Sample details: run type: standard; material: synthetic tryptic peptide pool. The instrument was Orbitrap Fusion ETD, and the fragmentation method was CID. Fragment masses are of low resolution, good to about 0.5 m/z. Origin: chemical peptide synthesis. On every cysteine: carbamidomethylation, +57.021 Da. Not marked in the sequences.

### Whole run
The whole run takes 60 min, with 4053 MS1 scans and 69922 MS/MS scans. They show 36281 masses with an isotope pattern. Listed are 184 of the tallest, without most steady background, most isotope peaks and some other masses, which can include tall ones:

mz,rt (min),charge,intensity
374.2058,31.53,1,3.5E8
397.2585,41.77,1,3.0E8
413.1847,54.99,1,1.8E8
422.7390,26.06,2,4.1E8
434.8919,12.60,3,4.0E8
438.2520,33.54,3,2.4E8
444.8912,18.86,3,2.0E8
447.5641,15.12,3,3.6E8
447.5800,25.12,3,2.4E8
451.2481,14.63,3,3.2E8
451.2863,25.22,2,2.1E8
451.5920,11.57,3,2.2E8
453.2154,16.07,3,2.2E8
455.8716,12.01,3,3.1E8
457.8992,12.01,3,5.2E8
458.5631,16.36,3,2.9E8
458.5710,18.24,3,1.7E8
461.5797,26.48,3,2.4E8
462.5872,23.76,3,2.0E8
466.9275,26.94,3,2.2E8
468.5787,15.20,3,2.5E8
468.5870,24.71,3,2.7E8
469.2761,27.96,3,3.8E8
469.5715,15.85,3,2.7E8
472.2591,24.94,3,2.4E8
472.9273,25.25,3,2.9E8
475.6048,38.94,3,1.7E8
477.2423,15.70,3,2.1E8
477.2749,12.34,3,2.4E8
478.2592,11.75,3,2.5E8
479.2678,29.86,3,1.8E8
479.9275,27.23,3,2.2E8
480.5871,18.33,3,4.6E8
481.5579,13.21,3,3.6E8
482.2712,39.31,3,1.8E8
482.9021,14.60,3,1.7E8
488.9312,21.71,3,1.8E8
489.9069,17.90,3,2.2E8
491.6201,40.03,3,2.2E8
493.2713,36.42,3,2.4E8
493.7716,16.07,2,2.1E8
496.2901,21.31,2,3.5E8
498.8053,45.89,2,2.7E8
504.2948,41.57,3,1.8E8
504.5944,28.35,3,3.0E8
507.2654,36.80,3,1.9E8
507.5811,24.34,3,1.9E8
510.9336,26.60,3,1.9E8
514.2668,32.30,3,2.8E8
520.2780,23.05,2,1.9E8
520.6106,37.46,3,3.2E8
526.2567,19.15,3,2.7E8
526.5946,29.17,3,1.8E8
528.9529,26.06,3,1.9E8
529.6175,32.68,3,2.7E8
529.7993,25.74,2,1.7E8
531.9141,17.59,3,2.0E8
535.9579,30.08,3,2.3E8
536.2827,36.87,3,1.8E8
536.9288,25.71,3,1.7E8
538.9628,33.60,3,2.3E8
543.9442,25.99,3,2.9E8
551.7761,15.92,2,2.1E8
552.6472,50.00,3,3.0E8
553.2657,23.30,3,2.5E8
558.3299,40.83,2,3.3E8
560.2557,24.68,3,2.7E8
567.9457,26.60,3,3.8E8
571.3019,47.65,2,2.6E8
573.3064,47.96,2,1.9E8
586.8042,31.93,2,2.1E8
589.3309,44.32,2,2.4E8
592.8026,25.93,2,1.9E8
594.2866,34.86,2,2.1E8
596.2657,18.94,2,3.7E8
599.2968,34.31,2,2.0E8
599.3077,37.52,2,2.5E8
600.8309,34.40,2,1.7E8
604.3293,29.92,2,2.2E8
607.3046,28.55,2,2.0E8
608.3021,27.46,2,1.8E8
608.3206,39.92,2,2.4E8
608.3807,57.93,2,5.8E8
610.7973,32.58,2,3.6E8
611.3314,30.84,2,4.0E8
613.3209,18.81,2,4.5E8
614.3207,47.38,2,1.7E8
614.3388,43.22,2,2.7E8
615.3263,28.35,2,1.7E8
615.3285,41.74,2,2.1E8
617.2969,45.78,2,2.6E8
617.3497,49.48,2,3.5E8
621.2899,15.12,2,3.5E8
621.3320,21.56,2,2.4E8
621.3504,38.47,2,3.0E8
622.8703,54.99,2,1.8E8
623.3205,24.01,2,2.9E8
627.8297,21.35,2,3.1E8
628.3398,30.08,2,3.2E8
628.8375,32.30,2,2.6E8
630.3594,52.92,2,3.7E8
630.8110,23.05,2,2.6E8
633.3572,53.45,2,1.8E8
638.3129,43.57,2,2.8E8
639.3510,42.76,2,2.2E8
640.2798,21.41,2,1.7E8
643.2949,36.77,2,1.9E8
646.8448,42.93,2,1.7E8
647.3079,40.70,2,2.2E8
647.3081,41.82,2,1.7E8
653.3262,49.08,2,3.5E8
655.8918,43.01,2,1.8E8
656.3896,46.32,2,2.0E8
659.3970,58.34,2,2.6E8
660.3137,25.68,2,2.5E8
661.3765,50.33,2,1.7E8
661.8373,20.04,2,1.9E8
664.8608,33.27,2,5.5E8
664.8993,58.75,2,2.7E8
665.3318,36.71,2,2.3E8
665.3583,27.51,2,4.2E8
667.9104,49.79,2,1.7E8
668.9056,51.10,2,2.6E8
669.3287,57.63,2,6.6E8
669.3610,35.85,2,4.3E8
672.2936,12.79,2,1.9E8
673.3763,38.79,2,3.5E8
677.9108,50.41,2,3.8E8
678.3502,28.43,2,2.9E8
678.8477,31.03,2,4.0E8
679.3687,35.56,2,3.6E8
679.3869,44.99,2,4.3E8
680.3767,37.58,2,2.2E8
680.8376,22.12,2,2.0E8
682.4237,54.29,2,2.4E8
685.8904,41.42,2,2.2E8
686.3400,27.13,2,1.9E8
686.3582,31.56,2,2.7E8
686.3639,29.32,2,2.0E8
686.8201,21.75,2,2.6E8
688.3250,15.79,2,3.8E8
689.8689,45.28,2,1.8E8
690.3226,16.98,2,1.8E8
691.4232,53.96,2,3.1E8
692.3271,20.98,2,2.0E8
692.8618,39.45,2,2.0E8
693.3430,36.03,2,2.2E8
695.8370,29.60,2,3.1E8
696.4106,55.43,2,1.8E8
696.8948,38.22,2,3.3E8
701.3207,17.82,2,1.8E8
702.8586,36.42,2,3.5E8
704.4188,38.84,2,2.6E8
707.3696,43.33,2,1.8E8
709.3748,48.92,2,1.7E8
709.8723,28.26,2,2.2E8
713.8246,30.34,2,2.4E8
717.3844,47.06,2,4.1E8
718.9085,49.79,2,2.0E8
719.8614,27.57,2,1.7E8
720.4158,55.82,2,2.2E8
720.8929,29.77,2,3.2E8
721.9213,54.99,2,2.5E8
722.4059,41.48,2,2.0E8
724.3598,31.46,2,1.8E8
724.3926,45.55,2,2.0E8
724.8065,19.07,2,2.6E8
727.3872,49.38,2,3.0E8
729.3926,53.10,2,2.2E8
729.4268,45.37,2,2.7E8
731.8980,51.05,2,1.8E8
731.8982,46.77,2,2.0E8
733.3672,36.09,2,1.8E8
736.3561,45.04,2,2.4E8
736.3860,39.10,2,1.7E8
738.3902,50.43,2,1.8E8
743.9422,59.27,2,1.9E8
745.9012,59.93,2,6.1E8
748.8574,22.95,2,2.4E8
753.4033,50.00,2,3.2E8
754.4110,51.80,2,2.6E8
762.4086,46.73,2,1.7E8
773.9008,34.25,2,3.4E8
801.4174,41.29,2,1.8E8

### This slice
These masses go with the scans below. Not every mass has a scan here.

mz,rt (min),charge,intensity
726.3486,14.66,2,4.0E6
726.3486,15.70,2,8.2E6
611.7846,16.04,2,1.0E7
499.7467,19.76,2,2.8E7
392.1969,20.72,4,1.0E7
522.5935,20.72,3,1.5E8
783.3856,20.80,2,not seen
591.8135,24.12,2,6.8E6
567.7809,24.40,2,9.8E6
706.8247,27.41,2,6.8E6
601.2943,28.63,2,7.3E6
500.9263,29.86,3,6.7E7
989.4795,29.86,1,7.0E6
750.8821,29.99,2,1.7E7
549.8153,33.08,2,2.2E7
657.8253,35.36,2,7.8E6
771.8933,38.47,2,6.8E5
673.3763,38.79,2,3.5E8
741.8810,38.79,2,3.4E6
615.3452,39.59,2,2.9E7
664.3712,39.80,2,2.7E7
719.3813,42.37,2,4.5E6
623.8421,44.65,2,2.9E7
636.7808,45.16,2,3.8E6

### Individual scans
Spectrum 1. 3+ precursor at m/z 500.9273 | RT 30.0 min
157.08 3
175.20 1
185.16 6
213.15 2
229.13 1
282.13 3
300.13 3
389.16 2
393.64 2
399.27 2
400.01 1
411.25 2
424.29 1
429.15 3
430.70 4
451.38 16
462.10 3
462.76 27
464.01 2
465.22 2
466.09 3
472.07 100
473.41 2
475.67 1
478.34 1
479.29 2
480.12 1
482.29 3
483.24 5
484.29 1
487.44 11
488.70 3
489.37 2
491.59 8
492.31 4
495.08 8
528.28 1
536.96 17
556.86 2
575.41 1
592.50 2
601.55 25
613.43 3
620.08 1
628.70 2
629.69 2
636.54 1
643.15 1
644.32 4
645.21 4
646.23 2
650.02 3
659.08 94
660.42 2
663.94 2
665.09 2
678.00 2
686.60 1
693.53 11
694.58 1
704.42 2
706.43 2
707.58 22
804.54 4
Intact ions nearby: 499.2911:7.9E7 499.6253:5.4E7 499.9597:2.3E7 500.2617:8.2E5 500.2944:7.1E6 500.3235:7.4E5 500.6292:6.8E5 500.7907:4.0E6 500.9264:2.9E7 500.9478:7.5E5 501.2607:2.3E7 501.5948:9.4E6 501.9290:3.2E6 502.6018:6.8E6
Fragment matches:
- 472.07: y12^3
- 659.08: y11^2
- 601.55: y10^2
- 707.58: y12^2
- 536.96: y9^2
- 487.44: y8^2
- 495.08: p-H2O^3
- 185.16: b2
- 492.31: b9^2
- 430.70: y7^2
- 282.13: b3-H2O
- 429.15: b4
- 157.08: a2
- 613.43: b11^2
- 300.13: b3
- 399.27: b7^2
- 556.86: b10^2
- 389.16: y3
Candidate peptides:
  SPDEVLREGELEK - very strong

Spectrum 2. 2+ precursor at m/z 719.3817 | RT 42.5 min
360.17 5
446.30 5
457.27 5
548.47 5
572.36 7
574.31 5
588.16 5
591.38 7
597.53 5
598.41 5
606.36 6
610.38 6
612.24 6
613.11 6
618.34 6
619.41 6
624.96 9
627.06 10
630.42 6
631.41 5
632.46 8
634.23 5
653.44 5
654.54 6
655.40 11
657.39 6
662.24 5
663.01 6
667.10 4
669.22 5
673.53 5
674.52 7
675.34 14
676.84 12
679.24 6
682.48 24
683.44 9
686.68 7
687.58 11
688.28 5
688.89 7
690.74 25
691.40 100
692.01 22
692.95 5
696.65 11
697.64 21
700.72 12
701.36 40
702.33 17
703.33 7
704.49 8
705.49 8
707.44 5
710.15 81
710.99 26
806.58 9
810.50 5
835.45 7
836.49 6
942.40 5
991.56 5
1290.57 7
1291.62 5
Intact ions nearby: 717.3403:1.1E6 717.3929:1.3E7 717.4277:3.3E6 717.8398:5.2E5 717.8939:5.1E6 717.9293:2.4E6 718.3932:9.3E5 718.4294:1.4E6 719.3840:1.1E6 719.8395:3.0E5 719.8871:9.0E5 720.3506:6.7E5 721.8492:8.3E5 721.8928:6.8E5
Fragment matches: none made
Candidate peptides: unassigned

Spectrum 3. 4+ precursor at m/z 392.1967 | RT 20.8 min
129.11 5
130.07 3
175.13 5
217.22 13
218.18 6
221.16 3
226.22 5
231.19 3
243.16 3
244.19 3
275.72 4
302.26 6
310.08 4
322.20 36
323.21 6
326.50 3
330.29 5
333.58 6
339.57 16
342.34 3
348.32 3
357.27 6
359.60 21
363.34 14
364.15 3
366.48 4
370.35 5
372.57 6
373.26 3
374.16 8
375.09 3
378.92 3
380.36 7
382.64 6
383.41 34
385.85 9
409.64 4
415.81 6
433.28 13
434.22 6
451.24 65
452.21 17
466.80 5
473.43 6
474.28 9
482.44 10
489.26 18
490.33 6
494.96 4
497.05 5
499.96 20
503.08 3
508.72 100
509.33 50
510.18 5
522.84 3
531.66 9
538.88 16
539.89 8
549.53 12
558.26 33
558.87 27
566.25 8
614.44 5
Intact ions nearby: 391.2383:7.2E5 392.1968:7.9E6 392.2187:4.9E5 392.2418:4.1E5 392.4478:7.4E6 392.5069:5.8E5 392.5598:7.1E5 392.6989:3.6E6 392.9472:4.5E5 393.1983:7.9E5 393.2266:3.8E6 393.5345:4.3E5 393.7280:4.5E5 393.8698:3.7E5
Fragment matches:
- 508.72: b9^2
- 451.24: y3
- 322.20: y2
- 558.26: b10^2
- 499.96: b9-H2O^2
- 489.26: y12^3
- 452.21: y3 isotope
- 339.57: b9^3
- 433.28: y3-H2O
- 549.53: b10-H2O^2
- 482.44: y8^2
- 175.13: y1
Candidate peptides:
  TKEEDGREAVEFR - very strong

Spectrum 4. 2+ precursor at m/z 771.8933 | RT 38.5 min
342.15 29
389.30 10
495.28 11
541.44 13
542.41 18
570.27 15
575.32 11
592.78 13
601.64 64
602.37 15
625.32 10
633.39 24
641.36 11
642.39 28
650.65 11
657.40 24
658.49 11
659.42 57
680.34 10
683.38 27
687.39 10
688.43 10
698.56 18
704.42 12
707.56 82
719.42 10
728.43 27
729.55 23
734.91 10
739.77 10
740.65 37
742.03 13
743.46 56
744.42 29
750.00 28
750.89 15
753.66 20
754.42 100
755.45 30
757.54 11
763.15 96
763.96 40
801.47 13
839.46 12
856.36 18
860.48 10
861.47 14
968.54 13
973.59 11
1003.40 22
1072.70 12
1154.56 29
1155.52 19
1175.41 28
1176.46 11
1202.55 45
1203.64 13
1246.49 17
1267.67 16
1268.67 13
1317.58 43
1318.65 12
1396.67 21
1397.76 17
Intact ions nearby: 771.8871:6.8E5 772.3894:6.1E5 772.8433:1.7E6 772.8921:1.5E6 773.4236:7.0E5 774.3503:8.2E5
Against scan 1, the neutral mass is about 42.01 Da heavier. The peaks in common include scan 1's y3, y10^2 and y12^2. Shifted by that mass: that scan's b3 to 342.15.
Fragment matches:
- 763.15: p-H2O^2
- 707.56: y12^2
- 601.64: y10^2
- 1154.56: b10
- 342.15: b3
- 683.38: b6
- 1396.67: b12
- 1155.52: b10 isotope
- 542.41: a5
- 1397.76: b12 isotope
- 1267.67: b11
- 570.27: b5
- 1268.67: b11 isotope
- 968.54: b8
- 704.42: y6
- 1072.70: y9
- 839.46: b7
- 973.59: y8
- 575.32: y5
- 389.30: y3
- 860.48: y7
Candidate peptides:
  (+42.01)-SPDEVLREGELEK - strong

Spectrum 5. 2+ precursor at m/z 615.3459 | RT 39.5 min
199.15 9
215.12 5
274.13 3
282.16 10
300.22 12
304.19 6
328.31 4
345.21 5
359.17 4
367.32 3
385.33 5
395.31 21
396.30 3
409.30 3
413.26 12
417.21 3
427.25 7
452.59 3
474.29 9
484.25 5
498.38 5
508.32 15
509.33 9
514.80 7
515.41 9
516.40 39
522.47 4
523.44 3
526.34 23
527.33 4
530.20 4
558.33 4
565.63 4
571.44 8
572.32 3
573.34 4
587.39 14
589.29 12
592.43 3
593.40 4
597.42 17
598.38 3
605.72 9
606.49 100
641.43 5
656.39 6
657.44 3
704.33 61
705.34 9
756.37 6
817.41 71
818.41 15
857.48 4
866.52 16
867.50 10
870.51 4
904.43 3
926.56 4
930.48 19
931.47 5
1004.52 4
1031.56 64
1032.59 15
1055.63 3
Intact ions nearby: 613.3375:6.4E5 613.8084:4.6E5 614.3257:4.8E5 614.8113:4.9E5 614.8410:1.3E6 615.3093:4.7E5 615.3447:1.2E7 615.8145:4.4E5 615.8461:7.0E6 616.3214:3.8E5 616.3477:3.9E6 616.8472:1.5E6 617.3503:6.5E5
Fragment matches:
- 606.49: p-H2O^2
- 817.41: y7
- 1031.56: y9
- 704.33: y6
- 516.40: y9^2
- 526.34: b5
- 395.31: b4-H2O
- 930.48: y8
- 818.41: y7 isotope
- 1032.59: y9 isotope
- 508.32: b5-H2O
- 589.29: y5
- 413.26: b4
- 300.22: b3
- 282.16: b3-H2O
- 199.15: b2
- 474.29: y4
- 705.34: y6 isotope
- 756.37: b7
- 304.19: y2
- 641.43: b6
- 385.33: a4
- 931.47: y8 isotope
- 498.38: a5
- 926.56: b9
- 527.33: b5 isotope
- 1055.63: b10
- 417.21: y3
- 409.30: y7^2
Candidate peptides:
  VVTILDDGIER - very strong

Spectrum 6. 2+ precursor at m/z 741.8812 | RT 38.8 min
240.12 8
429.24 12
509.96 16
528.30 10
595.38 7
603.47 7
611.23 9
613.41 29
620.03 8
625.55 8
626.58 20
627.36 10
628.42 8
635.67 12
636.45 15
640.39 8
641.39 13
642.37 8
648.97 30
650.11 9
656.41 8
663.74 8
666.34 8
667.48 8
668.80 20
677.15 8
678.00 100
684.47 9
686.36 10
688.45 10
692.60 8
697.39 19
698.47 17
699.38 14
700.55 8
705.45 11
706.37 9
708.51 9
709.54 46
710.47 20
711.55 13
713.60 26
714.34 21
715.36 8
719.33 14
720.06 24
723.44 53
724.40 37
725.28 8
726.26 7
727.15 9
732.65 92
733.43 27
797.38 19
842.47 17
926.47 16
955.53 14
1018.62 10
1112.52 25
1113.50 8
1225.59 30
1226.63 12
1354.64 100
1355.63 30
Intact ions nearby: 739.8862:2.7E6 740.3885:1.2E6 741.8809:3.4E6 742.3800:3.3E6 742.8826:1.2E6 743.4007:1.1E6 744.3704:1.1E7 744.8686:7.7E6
Fragment matches: none made
Candidate peptides: unidentified

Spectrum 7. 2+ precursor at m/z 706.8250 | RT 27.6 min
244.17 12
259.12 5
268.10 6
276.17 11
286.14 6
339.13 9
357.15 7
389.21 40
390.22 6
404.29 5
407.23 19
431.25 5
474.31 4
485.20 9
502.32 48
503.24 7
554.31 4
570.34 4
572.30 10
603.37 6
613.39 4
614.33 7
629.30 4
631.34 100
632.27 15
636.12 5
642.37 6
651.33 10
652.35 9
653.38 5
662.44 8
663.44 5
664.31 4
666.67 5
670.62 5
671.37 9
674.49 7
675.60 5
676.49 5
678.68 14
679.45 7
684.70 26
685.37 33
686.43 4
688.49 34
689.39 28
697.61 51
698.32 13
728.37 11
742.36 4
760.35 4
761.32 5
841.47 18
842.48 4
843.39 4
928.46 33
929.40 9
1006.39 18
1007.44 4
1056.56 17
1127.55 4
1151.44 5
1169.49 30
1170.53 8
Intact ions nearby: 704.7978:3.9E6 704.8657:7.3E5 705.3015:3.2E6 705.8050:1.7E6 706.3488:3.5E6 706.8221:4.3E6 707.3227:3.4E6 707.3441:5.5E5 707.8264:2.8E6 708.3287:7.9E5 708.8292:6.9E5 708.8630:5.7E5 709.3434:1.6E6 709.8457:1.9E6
Fragment matches:
- 697.61: p-H2O^2
- 389.21: y3-H2O
- 685.37: y5
- 928.46: y8
- 1169.49: b11
- 407.23: y3
- 841.47: y7
- 1006.39: b10
- 1056.56: y9
- 244.17: y2
- 728.37: b8
- 572.30: b6
- 339.13: b4-H2O
- 929.40: y8 isotope
- 485.20: b5
- 1170.53: b11 isotope
- 357.15: b4
- 268.10: b3-H2O
- 286.14: b3
- 1151.44: b11-H2O
- 570.34: y4
- 842.48: y7 isotope
- 629.30: b7
- 686.43: y5 isotope
- 554.31: b6-H2O
- 1007.44: b10 isotope
- 1127.55: y10
- 843.39: b9
Candidate peptides:
  (+26.02)-DGSAQSGVDYYPK - strong

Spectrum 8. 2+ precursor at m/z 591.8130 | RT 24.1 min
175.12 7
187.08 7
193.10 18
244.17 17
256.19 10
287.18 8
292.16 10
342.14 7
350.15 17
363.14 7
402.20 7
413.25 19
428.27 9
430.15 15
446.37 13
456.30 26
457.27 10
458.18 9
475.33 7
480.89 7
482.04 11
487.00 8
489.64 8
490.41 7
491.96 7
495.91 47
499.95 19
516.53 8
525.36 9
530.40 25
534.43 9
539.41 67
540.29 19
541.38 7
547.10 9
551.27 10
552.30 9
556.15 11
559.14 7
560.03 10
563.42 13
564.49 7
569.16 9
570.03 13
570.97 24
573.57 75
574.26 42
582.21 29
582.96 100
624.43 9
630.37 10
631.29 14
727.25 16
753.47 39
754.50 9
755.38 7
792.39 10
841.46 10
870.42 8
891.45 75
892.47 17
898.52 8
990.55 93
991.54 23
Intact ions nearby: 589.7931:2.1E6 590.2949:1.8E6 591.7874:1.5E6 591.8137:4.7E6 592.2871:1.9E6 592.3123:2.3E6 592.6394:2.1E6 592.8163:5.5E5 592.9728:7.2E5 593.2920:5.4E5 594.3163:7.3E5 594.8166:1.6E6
Fragment matches:
- 582.96: p-H2O^2
- 990.55: b10
- 891.45: b9
- 495.91: b10^2
- 991.54: b10 isotope
- 499.95: y10^2
- 193.10: y2
- 892.47: b9 isotope
- 556.15: b6
- 792.39: b8
- 292.16: y3
- 428.27: b4
- 870.42: y9
- 175.12: y2-H2O
Candidate peptides:
  LAQDGAHVVVSS - very strong

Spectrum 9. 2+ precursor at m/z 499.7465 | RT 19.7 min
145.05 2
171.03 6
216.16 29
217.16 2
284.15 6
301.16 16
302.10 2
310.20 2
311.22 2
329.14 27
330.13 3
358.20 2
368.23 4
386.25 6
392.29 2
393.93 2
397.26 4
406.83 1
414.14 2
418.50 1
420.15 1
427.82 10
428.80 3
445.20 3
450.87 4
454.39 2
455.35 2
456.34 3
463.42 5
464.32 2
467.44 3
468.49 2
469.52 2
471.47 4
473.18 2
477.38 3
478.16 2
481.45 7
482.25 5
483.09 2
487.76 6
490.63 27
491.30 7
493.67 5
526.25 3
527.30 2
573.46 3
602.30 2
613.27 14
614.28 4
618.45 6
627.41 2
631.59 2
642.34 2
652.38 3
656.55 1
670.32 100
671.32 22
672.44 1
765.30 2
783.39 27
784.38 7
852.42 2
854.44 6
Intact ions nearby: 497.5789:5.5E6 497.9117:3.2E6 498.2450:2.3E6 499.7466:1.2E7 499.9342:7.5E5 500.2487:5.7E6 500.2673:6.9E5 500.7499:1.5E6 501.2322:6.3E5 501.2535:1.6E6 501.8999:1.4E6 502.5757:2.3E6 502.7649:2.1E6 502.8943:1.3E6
Fragment matches:
- 670.32: y6
- 216.16: b3
- 783.39: y7
- 329.14: b4
- 490.63: p-H2O^2
- 301.16: a4
- 613.27: y5
- 427.82: y8^2
- 784.38: y7 isotope
- 386.25: b5
- 854.44: y8
- 614.28: y5 isotope
- 368.23: b5-H2O
- 397.26: y3
- 652.38: y6-H2O
- 526.25: y4
- 852.42: b9
- 311.22: b4-H2O
- 392.29: y7^2
- 310.20: y2
- 602.30: b7
Candidate peptides:
  SGALGSESYK - very strong

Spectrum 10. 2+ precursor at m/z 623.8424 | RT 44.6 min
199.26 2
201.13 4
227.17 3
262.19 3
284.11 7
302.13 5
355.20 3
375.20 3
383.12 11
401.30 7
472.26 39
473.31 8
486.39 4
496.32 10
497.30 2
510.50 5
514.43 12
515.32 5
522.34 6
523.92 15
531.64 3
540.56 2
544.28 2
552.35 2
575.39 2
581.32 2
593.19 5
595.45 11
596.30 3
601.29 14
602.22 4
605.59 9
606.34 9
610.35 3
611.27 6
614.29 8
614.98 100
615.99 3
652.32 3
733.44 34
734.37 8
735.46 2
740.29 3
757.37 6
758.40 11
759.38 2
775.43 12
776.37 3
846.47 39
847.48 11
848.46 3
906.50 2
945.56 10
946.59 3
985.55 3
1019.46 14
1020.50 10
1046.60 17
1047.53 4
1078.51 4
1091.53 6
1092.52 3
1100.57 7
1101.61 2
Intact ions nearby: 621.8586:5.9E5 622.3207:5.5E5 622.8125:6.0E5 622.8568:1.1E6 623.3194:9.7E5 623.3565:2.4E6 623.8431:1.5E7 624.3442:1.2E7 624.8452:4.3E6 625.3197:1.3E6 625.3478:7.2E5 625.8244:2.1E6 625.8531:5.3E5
Fragment matches:
- 614.98: p-H2O^2
- 846.47: y7
- 472.26: y4
- 733.44: y6
- 1046.60: y9
- 523.92: y9^2
- 601.29: y5-H2O
- 514.43: b5
- 775.43: b7
- 758.40: b7-NH3
- 847.48: y7 isotope
- 383.12: b4-H2O
- 945.56: y8
- 496.32: b5-H2O
- 734.37: y6 isotope
- 401.30: b4
- 1100.57: b10
- 284.11: b3-H2O
- 757.37: b7-H2O
- 611.27: b6-NH3
- 515.32: b5 isotope
- 302.13: b3
- 201.13: b2
- 1047.53: y9 isotope
- 602.22: y5-H2O isotope
- 946.59: y8 isotope
- 776.37: b7 isotope
- 262.19: y2
- 985.55: b9
- 610.35: b6-H2O
- 375.20: y3
- 759.38: b7-NH3 isotope
- 1101.61: b10 isotope
- 497.30: b5-H2O isotope
Candidate peptides:
  AETVLNFPLDK - very strong

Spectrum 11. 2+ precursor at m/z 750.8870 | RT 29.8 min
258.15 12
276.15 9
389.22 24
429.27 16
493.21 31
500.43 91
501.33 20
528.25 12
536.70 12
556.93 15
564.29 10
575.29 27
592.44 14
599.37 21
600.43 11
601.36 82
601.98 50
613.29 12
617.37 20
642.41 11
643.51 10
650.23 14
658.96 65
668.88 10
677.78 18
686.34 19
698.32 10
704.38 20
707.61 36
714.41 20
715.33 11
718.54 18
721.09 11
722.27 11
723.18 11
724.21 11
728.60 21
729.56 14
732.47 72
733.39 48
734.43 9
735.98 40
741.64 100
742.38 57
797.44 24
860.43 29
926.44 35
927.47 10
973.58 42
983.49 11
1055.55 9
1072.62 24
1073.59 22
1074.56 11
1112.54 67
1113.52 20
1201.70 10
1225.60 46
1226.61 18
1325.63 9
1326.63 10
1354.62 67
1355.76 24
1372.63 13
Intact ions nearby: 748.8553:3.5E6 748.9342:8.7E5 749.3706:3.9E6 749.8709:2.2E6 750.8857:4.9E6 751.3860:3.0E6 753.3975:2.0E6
Same neutral mass as scan 1, in a different charge state and at about the same time. Shared peaks include that scan's b4, b10^2, y3, y9^2, y10^2, y11^2 and y12^2.
Fragment matches:
- 741.64: p-H2O^2
- 601.36: y10^2
- 1112.54: b10
- 1354.62: b12
- 658.96: y11^2
- 1225.60: b11
- 973.58: y8
- 707.61: y12^2
- 926.44: b8
- 860.43: y7
- 575.29: y5
- 389.22: y3
- 1072.62: y9
- 1355.76: b12 isotope
- 797.44: b7
- 1113.52: b10 isotope
- 704.38: y6
- 686.34: y6-H2O
- 1226.61: b11 isotope
- 677.78: b12^2
- 429.27: b4
- 556.93: b10^2
- 536.70: y9^2
- 613.29: a6 or b11^2
- 258.15: y2-H2O
- 528.25: b5
- 983.49: b9
- 927.47: b8 isotope
- 1326.63: a12
- 1201.70: y10
- 1055.55: y9-NH3
- 276.15: y2
Candidate peptides:
  SPDEVLREGELEK - very strong

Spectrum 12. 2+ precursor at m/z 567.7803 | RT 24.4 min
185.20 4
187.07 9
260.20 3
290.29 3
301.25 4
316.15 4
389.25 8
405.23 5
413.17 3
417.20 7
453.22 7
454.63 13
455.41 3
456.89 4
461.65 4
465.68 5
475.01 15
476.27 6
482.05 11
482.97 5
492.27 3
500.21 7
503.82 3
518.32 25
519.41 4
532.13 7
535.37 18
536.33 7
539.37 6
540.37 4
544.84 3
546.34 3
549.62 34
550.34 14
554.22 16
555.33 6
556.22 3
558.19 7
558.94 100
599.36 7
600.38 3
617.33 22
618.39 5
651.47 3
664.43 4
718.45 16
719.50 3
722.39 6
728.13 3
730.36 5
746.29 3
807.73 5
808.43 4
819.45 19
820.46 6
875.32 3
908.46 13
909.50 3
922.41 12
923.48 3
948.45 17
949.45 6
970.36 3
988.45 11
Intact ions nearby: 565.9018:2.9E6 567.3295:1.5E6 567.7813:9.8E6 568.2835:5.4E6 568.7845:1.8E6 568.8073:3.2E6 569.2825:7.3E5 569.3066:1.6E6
Fragment matches:
- 558.94: p-H2O^2
- 518.32: y4
- 617.33: y5 or b6
- 819.45: y7
- 948.45: y8
- 718.45: y6
- 475.01: y8^2
- 988.45: b9
- 187.07: b2
- 389.25: y3
- 417.20: b4
- 949.45: y8 isotope
- 820.46: y7 isotope
- 316.15: b3
- 519.41: y4 isotope
- 970.36: b9-H2O
- 719.50: y6 isotope
- 746.29: b7
- 875.32: b8
- 260.20: y2
Candidate peptides:
  GEETTVEEIK - strong

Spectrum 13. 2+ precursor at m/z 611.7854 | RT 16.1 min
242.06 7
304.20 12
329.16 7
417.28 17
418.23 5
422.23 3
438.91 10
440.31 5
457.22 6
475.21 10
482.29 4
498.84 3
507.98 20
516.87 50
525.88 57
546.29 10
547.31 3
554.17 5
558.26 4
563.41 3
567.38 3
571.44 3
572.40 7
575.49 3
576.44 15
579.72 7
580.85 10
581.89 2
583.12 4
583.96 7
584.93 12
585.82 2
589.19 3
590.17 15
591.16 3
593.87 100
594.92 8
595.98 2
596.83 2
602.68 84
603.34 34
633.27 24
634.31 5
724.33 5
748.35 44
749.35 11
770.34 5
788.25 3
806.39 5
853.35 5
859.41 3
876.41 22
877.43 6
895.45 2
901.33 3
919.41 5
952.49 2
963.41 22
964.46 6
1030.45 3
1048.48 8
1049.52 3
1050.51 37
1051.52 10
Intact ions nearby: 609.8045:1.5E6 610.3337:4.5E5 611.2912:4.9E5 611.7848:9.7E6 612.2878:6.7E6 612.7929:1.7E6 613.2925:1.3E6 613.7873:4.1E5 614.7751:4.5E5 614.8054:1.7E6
Fragment matches:
- 602.68: p-H2O^2
- 525.88: y9^2
- 516.87: y9-H2O^2
- 748.35: y6
- 1050.51: y9
- 633.27: y5
- 876.41: y7
- 963.41: y8
- 417.28: y3
- 590.17: b6
- 576.44: y10^2
- 304.20: y2
- 749.35: y6 isotope
- 1051.52: y9 isotope
- 438.91: y7^2
- 475.21: b5
- 546.29: y4
- 1048.48: b10
- 242.06: b3-H2O
- 329.16: b4-H2O
- 457.22: b5-H2O
- 877.43: y7 isotope
- 964.46: y8 isotope
- 919.41: b9
- 634.31: y5 isotope
- 806.39: b8
- 418.23: y3 isotope
- 482.29: y8^2
- 901.33: b9-H2O
- 547.31: y4 isotope
- 788.25: b8-H2O
- 591.16: b6 isotope
- 1030.45: b10-H2O
- 859.41: y7-NH3
- 1049.52: b10 isotope
Candidate peptides:
  ATSSQDSELER - very strong

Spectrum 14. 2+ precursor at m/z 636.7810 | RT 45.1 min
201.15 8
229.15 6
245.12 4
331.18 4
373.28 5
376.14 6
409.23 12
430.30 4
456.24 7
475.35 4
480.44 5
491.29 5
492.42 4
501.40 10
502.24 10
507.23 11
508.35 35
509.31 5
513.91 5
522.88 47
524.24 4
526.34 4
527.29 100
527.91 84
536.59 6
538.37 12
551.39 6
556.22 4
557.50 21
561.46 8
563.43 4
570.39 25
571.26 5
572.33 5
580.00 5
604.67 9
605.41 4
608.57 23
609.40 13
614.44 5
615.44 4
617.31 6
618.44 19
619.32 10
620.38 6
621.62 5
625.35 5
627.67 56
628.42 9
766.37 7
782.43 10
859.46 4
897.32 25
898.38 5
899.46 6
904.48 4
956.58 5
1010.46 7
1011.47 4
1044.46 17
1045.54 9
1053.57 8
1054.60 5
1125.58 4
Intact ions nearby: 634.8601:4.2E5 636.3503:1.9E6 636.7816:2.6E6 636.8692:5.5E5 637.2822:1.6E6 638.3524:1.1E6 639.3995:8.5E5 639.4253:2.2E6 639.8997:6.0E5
Fragment matches:
- 627.67: p-H2O^2
- 522.88: y8^2
- 897.32: y7
- 570.39: b9^2 or y9-H2O^2
- 618.44: y5-NH3
- 1044.46: y8
- 507.23: y4
- 619.32: y5-NH3 isotope
- 782.43: y6
- 1045.54: y8 isotope
- 201.15: a2
- 766.37: b6
- 1010.46: b8
- 376.14: b3
- 229.15: b2
- 617.31: y5-H2O
- 491.29: b4
- 898.38: y7 isotope
- 1011.47: b8 isotope
- 245.12: y2-H2O
Candidate peptides:
  DLFDM(+15.99)KPFED - very strong

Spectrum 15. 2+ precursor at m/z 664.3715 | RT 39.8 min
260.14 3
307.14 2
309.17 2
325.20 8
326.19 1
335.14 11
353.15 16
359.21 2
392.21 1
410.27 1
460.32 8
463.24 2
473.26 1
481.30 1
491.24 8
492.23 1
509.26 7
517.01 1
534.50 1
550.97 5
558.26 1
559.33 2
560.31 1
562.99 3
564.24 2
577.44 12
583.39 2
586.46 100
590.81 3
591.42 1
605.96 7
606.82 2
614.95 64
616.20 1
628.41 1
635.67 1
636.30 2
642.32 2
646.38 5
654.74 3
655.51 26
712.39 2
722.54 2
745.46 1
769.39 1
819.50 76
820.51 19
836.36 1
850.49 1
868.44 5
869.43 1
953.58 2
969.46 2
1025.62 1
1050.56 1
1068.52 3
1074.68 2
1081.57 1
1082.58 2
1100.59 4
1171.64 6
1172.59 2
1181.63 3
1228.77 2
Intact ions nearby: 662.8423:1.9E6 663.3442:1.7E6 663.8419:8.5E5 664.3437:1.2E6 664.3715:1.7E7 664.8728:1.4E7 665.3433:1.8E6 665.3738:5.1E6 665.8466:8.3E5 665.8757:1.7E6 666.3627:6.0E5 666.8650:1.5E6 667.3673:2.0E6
Fragment matches:
- 586.46: y11^2
- 819.50: y7
- 614.95: y12^2
- 655.51: p-H2O^2
- 820.51: y7 isotope
- 353.15: y6-H2O^2 or y6-NH3^2
- 577.44: y11-H2O^2
- 460.32: y4
- 491.24: b6-H2O
- 605.96: y12-H2O^2
- 509.26: b6
- 1171.64: y11
- 868.44: b9
- 1181.63: b12
- 1068.52: b11
- 260.14: y2
- 1228.77: y12
- 1074.68: y10
- 722.54: y6
- 1172.59: y11 isotope
- 869.43: b9 isotope
- 492.23: b6-H2O isotope
Candidate peptides:
  VGPD(-18.01)GTPYVTVLK - weak
  VGPDGT(-18.01)PYVTVLK - very weak
These differ only in where the modification sits.

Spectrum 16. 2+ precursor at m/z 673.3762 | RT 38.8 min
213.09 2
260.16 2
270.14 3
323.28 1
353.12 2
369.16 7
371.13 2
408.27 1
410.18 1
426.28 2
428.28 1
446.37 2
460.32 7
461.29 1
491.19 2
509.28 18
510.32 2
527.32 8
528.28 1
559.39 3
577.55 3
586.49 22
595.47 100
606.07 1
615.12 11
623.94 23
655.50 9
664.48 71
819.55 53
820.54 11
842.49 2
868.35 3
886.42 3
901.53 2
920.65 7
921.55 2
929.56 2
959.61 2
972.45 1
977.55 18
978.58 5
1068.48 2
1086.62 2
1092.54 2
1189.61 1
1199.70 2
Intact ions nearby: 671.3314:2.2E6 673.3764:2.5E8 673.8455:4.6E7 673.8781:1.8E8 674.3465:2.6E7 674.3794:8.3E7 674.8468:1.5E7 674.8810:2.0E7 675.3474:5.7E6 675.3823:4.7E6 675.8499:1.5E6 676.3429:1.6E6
Fragment matches:
- 595.47: y11^2
- 664.48: p-H2O^2
- 819.55: y7
- 623.94: y12^2
- 586.49: y11-H2O^2
- 977.55: y9
- 509.28: b6-H2O
- 615.12: y12-H2O^2
- 820.54: y7 isotope
- 527.32: b6
- 920.65: y8
- 369.16: b4
- 460.32: y4
- 978.58: y9 isotope
- 868.35: b9-H2O
- 559.39: y5
- 886.42: b9
- 1086.62: b11
- 1092.54: y10
- 959.61: y9-H2O
- 1199.70: b12
- 921.55: y8 isotope
- 510.32: b6-H2O isotope
- 528.28: b6 isotope
- 461.29: y4 isotope
Candidate peptides:
  VGPDGTPYVTVLK - very strong

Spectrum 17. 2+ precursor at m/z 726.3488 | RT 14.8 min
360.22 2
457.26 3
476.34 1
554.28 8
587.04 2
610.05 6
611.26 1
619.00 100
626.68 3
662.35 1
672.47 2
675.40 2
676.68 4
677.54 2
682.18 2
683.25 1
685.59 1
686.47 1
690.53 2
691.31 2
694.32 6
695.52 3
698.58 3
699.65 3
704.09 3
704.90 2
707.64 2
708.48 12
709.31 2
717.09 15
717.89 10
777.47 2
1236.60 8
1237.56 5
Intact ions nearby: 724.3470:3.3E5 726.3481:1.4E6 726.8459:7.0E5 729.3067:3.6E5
Fragment matches:
- 619.00: y11^2
- 717.09: p-H2O^2
- 1236.60: y11
- 1237.56: y11 isotope
- 777.47: y7
- 675.40: b6
- 476.34: y4
Candidate peptides:
  SQPNTM(+15.99)TSLQNSK - strong

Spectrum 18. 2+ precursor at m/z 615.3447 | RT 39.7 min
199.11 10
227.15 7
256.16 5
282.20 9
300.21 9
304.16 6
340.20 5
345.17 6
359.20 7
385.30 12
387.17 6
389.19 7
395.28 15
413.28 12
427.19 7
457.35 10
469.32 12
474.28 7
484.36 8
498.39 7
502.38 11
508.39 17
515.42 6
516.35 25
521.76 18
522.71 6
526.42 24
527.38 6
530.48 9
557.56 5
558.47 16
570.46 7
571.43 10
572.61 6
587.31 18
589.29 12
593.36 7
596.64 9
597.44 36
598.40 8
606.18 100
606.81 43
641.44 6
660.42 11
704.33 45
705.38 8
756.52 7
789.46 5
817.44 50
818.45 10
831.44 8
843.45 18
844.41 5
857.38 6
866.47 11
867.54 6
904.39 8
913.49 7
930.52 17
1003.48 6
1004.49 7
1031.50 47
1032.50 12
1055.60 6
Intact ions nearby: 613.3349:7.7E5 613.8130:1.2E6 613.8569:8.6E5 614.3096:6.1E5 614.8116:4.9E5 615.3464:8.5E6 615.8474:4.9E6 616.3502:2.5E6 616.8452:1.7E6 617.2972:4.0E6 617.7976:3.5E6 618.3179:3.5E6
The same precursor as scan 5 and at about the same time. Recurring here: scan 5's y2, y4, y5, y6, y7, y8, y9 and y9^2.
Fragment matches:
- 606.18: p-H2O^2
- 817.44: y7
- 1031.50: y9
- 704.33: y6
- 516.35: y9^2
- 526.42: b5
- 508.39: b5-H2O
- 930.52: y8
- 395.28: b4-H2O
- 1032.50: y9 isotope
- 589.29: y5
- 385.30: a4
- 413.28: b4
- 818.45: y7 isotope
- 199.11: b2
- 300.21: b3
- 282.20: b3-H2O
- 705.38: y6 isotope
- 474.28: y4
- 913.49: y8-NH3
- 756.52: b7
- 498.39: a5
- 527.38: b5 isotope
- 304.16: y2
- 641.44: b6
- 1055.60: b10
Candidate peptides:
  VVTILDDGIER - very strong

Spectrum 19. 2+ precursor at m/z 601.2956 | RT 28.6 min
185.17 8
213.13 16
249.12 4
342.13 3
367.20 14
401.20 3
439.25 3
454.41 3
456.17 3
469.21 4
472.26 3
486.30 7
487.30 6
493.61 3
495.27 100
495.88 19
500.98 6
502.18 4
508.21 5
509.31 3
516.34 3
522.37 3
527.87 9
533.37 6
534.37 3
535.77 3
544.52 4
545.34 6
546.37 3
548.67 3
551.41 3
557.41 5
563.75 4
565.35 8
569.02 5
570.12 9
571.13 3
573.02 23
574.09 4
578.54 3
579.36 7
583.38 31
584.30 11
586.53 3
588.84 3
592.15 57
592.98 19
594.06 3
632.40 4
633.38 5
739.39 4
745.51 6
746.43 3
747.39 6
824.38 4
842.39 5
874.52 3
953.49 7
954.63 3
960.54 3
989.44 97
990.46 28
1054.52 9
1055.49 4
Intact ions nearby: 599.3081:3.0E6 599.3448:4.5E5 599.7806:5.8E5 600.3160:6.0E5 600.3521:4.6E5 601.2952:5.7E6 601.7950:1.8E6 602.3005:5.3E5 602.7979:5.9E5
Fragment matches:
- 495.27: y8^2
- 989.44: y8
- 592.15: p-H2O^2
- 990.46: y8 isotope
- 213.13: b2
- 1054.52: b9
- 527.87: b9^2
- 185.17: a2
- 953.49: b8
- 1055.49: b9 isotope
- 249.12: y2
- 824.38: b7
- 954.63: b8 isotope
Candidate peptides:
  LVPVHYDETE - very strong

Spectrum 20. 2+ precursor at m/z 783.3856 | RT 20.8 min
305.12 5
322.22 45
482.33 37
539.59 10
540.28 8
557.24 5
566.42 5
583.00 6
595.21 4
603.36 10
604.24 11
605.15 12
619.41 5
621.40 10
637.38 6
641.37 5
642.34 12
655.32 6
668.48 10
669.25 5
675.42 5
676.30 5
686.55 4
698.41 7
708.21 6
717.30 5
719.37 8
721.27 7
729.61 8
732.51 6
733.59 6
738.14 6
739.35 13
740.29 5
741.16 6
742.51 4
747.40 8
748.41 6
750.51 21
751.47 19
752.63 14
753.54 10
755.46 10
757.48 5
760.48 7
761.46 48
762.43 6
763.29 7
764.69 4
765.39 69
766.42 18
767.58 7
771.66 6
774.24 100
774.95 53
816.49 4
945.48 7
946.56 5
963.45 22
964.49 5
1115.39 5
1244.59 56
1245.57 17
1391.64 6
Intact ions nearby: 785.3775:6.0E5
Fragment matches:
- 774.24: p-H2O^2
- 1244.59: b11
- 322.22: y2
- 482.33: y8^2
- 963.45: y8
- 750.51: y6
- 1245.57: b11 isotope
- 642.34: b6-H2O
- 604.24: y10^2 or y5-NH3
- 621.40: y5
- 603.36: b5 or y5-H2O
- 1391.64: b12
- 964.49: y8 isotope
- 305.12: y2-NH3
- 816.49: b7
Candidate peptides:
  TKEEDGREAVEFR - very strong

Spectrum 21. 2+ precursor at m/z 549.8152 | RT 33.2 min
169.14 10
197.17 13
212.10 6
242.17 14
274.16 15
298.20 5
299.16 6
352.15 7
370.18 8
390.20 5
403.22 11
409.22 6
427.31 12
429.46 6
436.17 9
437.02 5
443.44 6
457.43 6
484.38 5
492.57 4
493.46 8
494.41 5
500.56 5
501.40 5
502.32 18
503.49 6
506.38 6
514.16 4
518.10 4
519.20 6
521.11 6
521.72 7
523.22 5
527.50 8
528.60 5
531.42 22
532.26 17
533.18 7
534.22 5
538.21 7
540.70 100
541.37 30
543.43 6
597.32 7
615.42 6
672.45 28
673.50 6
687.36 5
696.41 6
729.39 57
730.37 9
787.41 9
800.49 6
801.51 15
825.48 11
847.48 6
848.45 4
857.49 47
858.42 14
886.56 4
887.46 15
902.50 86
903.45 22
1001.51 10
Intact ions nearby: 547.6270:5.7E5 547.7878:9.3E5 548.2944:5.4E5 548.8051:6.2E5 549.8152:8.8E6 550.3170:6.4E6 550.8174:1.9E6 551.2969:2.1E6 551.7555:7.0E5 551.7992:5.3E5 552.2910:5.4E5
Fragment matches:
- 540.70: p-H2O^2
- 902.50: y8
- 672.45: y6
- 903.45: y8 isotope
- 502.32: y4
- 801.51: y7
- 274.16: y2
- 197.17: b2
- 427.31: b4
- 403.22: y3
- 825.48: b8
- 169.14: a2
- 1001.51: y9
- 597.32: b6
- 503.49: y4 isotope
- 615.42: y5
- 696.41: b7
- 673.50: y6 isotope
- 409.22: b4-H2O
- 298.20: b3
- 501.40: y9^2
Candidate peptides:
  PVTEGLVEVR - very strong

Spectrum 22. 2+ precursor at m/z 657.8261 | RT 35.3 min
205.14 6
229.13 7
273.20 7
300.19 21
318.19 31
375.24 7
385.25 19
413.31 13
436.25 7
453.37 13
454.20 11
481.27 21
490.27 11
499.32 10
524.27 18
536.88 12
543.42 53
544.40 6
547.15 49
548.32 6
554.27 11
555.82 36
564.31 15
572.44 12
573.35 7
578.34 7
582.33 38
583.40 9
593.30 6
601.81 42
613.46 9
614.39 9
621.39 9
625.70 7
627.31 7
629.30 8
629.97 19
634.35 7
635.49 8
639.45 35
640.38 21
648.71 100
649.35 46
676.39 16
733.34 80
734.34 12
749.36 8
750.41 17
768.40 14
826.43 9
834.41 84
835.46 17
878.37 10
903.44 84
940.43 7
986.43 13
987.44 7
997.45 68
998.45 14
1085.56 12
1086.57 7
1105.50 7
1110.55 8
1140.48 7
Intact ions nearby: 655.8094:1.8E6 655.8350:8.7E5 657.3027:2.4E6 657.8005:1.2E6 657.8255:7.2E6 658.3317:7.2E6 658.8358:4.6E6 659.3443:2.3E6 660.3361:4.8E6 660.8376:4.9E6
Fragment matches:
- 648.71: p-H2O^2
- 834.41: y8
- 733.34: y7
- 997.45: y9
- 547.15: y5
- 582.33: b5
- 555.82: y10^2
- 639.45: b6
- 318.19: b3
- 300.19: b3-H2O
- 481.27: b4
- 750.41: b7-H2O
- 835.46: y8 isotope
- 676.39: y6
- 564.31: b5-H2O
- 768.40: b7
- 998.45: y9 isotope
- 734.34: y7 isotope
- 490.27: y4
- 554.27: a5
- 499.32: y9^2
- 621.39: b6-H2O
- 583.40: b5 isotope
- 629.30: y11^2
- 1110.55: y10
- 375.24: y3
- 1140.48: b11
- 940.43: b9
- 548.32: y5 isotope
- 205.14: b2
Candidate peptides:
  GFLYTGEGDTVR - very strong

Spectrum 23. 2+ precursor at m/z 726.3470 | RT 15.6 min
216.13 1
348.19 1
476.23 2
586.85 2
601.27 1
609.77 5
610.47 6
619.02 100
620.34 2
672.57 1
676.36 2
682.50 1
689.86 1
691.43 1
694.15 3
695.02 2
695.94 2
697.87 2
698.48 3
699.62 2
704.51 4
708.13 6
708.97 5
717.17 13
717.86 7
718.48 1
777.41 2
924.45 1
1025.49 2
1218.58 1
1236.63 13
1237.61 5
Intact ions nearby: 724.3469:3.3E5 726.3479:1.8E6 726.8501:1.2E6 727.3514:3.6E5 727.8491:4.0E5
Same precursor as scan 17. The peaks in common include scan 17's y4, y7, y11 and y11^2.
Fragment matches:
- 619.02: y11^2
- 1236.63: y11
- 717.17: p-H2O^2
- 1237.61: y11 isotope
- 676.36: y6
- 777.41: y7
- 476.23: y4
- 348.19: y3
Candidate peptides:
  SQPNTM(+15.99)TSLQNSK - very strong

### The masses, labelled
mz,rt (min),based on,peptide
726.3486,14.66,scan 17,SQPNTM(+15.99)TSLQNSK
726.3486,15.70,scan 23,SQPNTM(+15.99)TSLQNSK
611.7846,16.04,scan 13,ATSSQDSELER
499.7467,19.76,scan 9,SGALGSESYK
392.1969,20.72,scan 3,TKEEDGREAVEFR
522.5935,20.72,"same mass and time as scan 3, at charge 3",TKEEDGREAVEFR
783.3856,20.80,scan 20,TKEEDGREAVEFR
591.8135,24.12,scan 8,LAQDGAHVVVSS
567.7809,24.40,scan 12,GEETTVEEIK
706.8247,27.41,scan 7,(+26.02)-DGSAQSGVDYYPK
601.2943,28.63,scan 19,LVPVHYDETE
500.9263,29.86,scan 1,SPDEVLREGELEK
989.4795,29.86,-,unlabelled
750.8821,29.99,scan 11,SPDEVLREGELEK
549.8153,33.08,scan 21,PVTEGLVEVR
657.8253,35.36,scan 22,GFLYTGEGDTVR
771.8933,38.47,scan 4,(+42.01)-SPDEVLREGELEK
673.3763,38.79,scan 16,VGPDGTPYVTVLK
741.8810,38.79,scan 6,unlabelled
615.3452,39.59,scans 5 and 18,VVTILDDGIER
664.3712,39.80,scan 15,VGPD(-18.01)GTPYVTVLK (site uncertain)
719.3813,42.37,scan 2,unlabelled
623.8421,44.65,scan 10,AETVLNFPLDK
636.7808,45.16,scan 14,DLFDM(+15.99)KPFED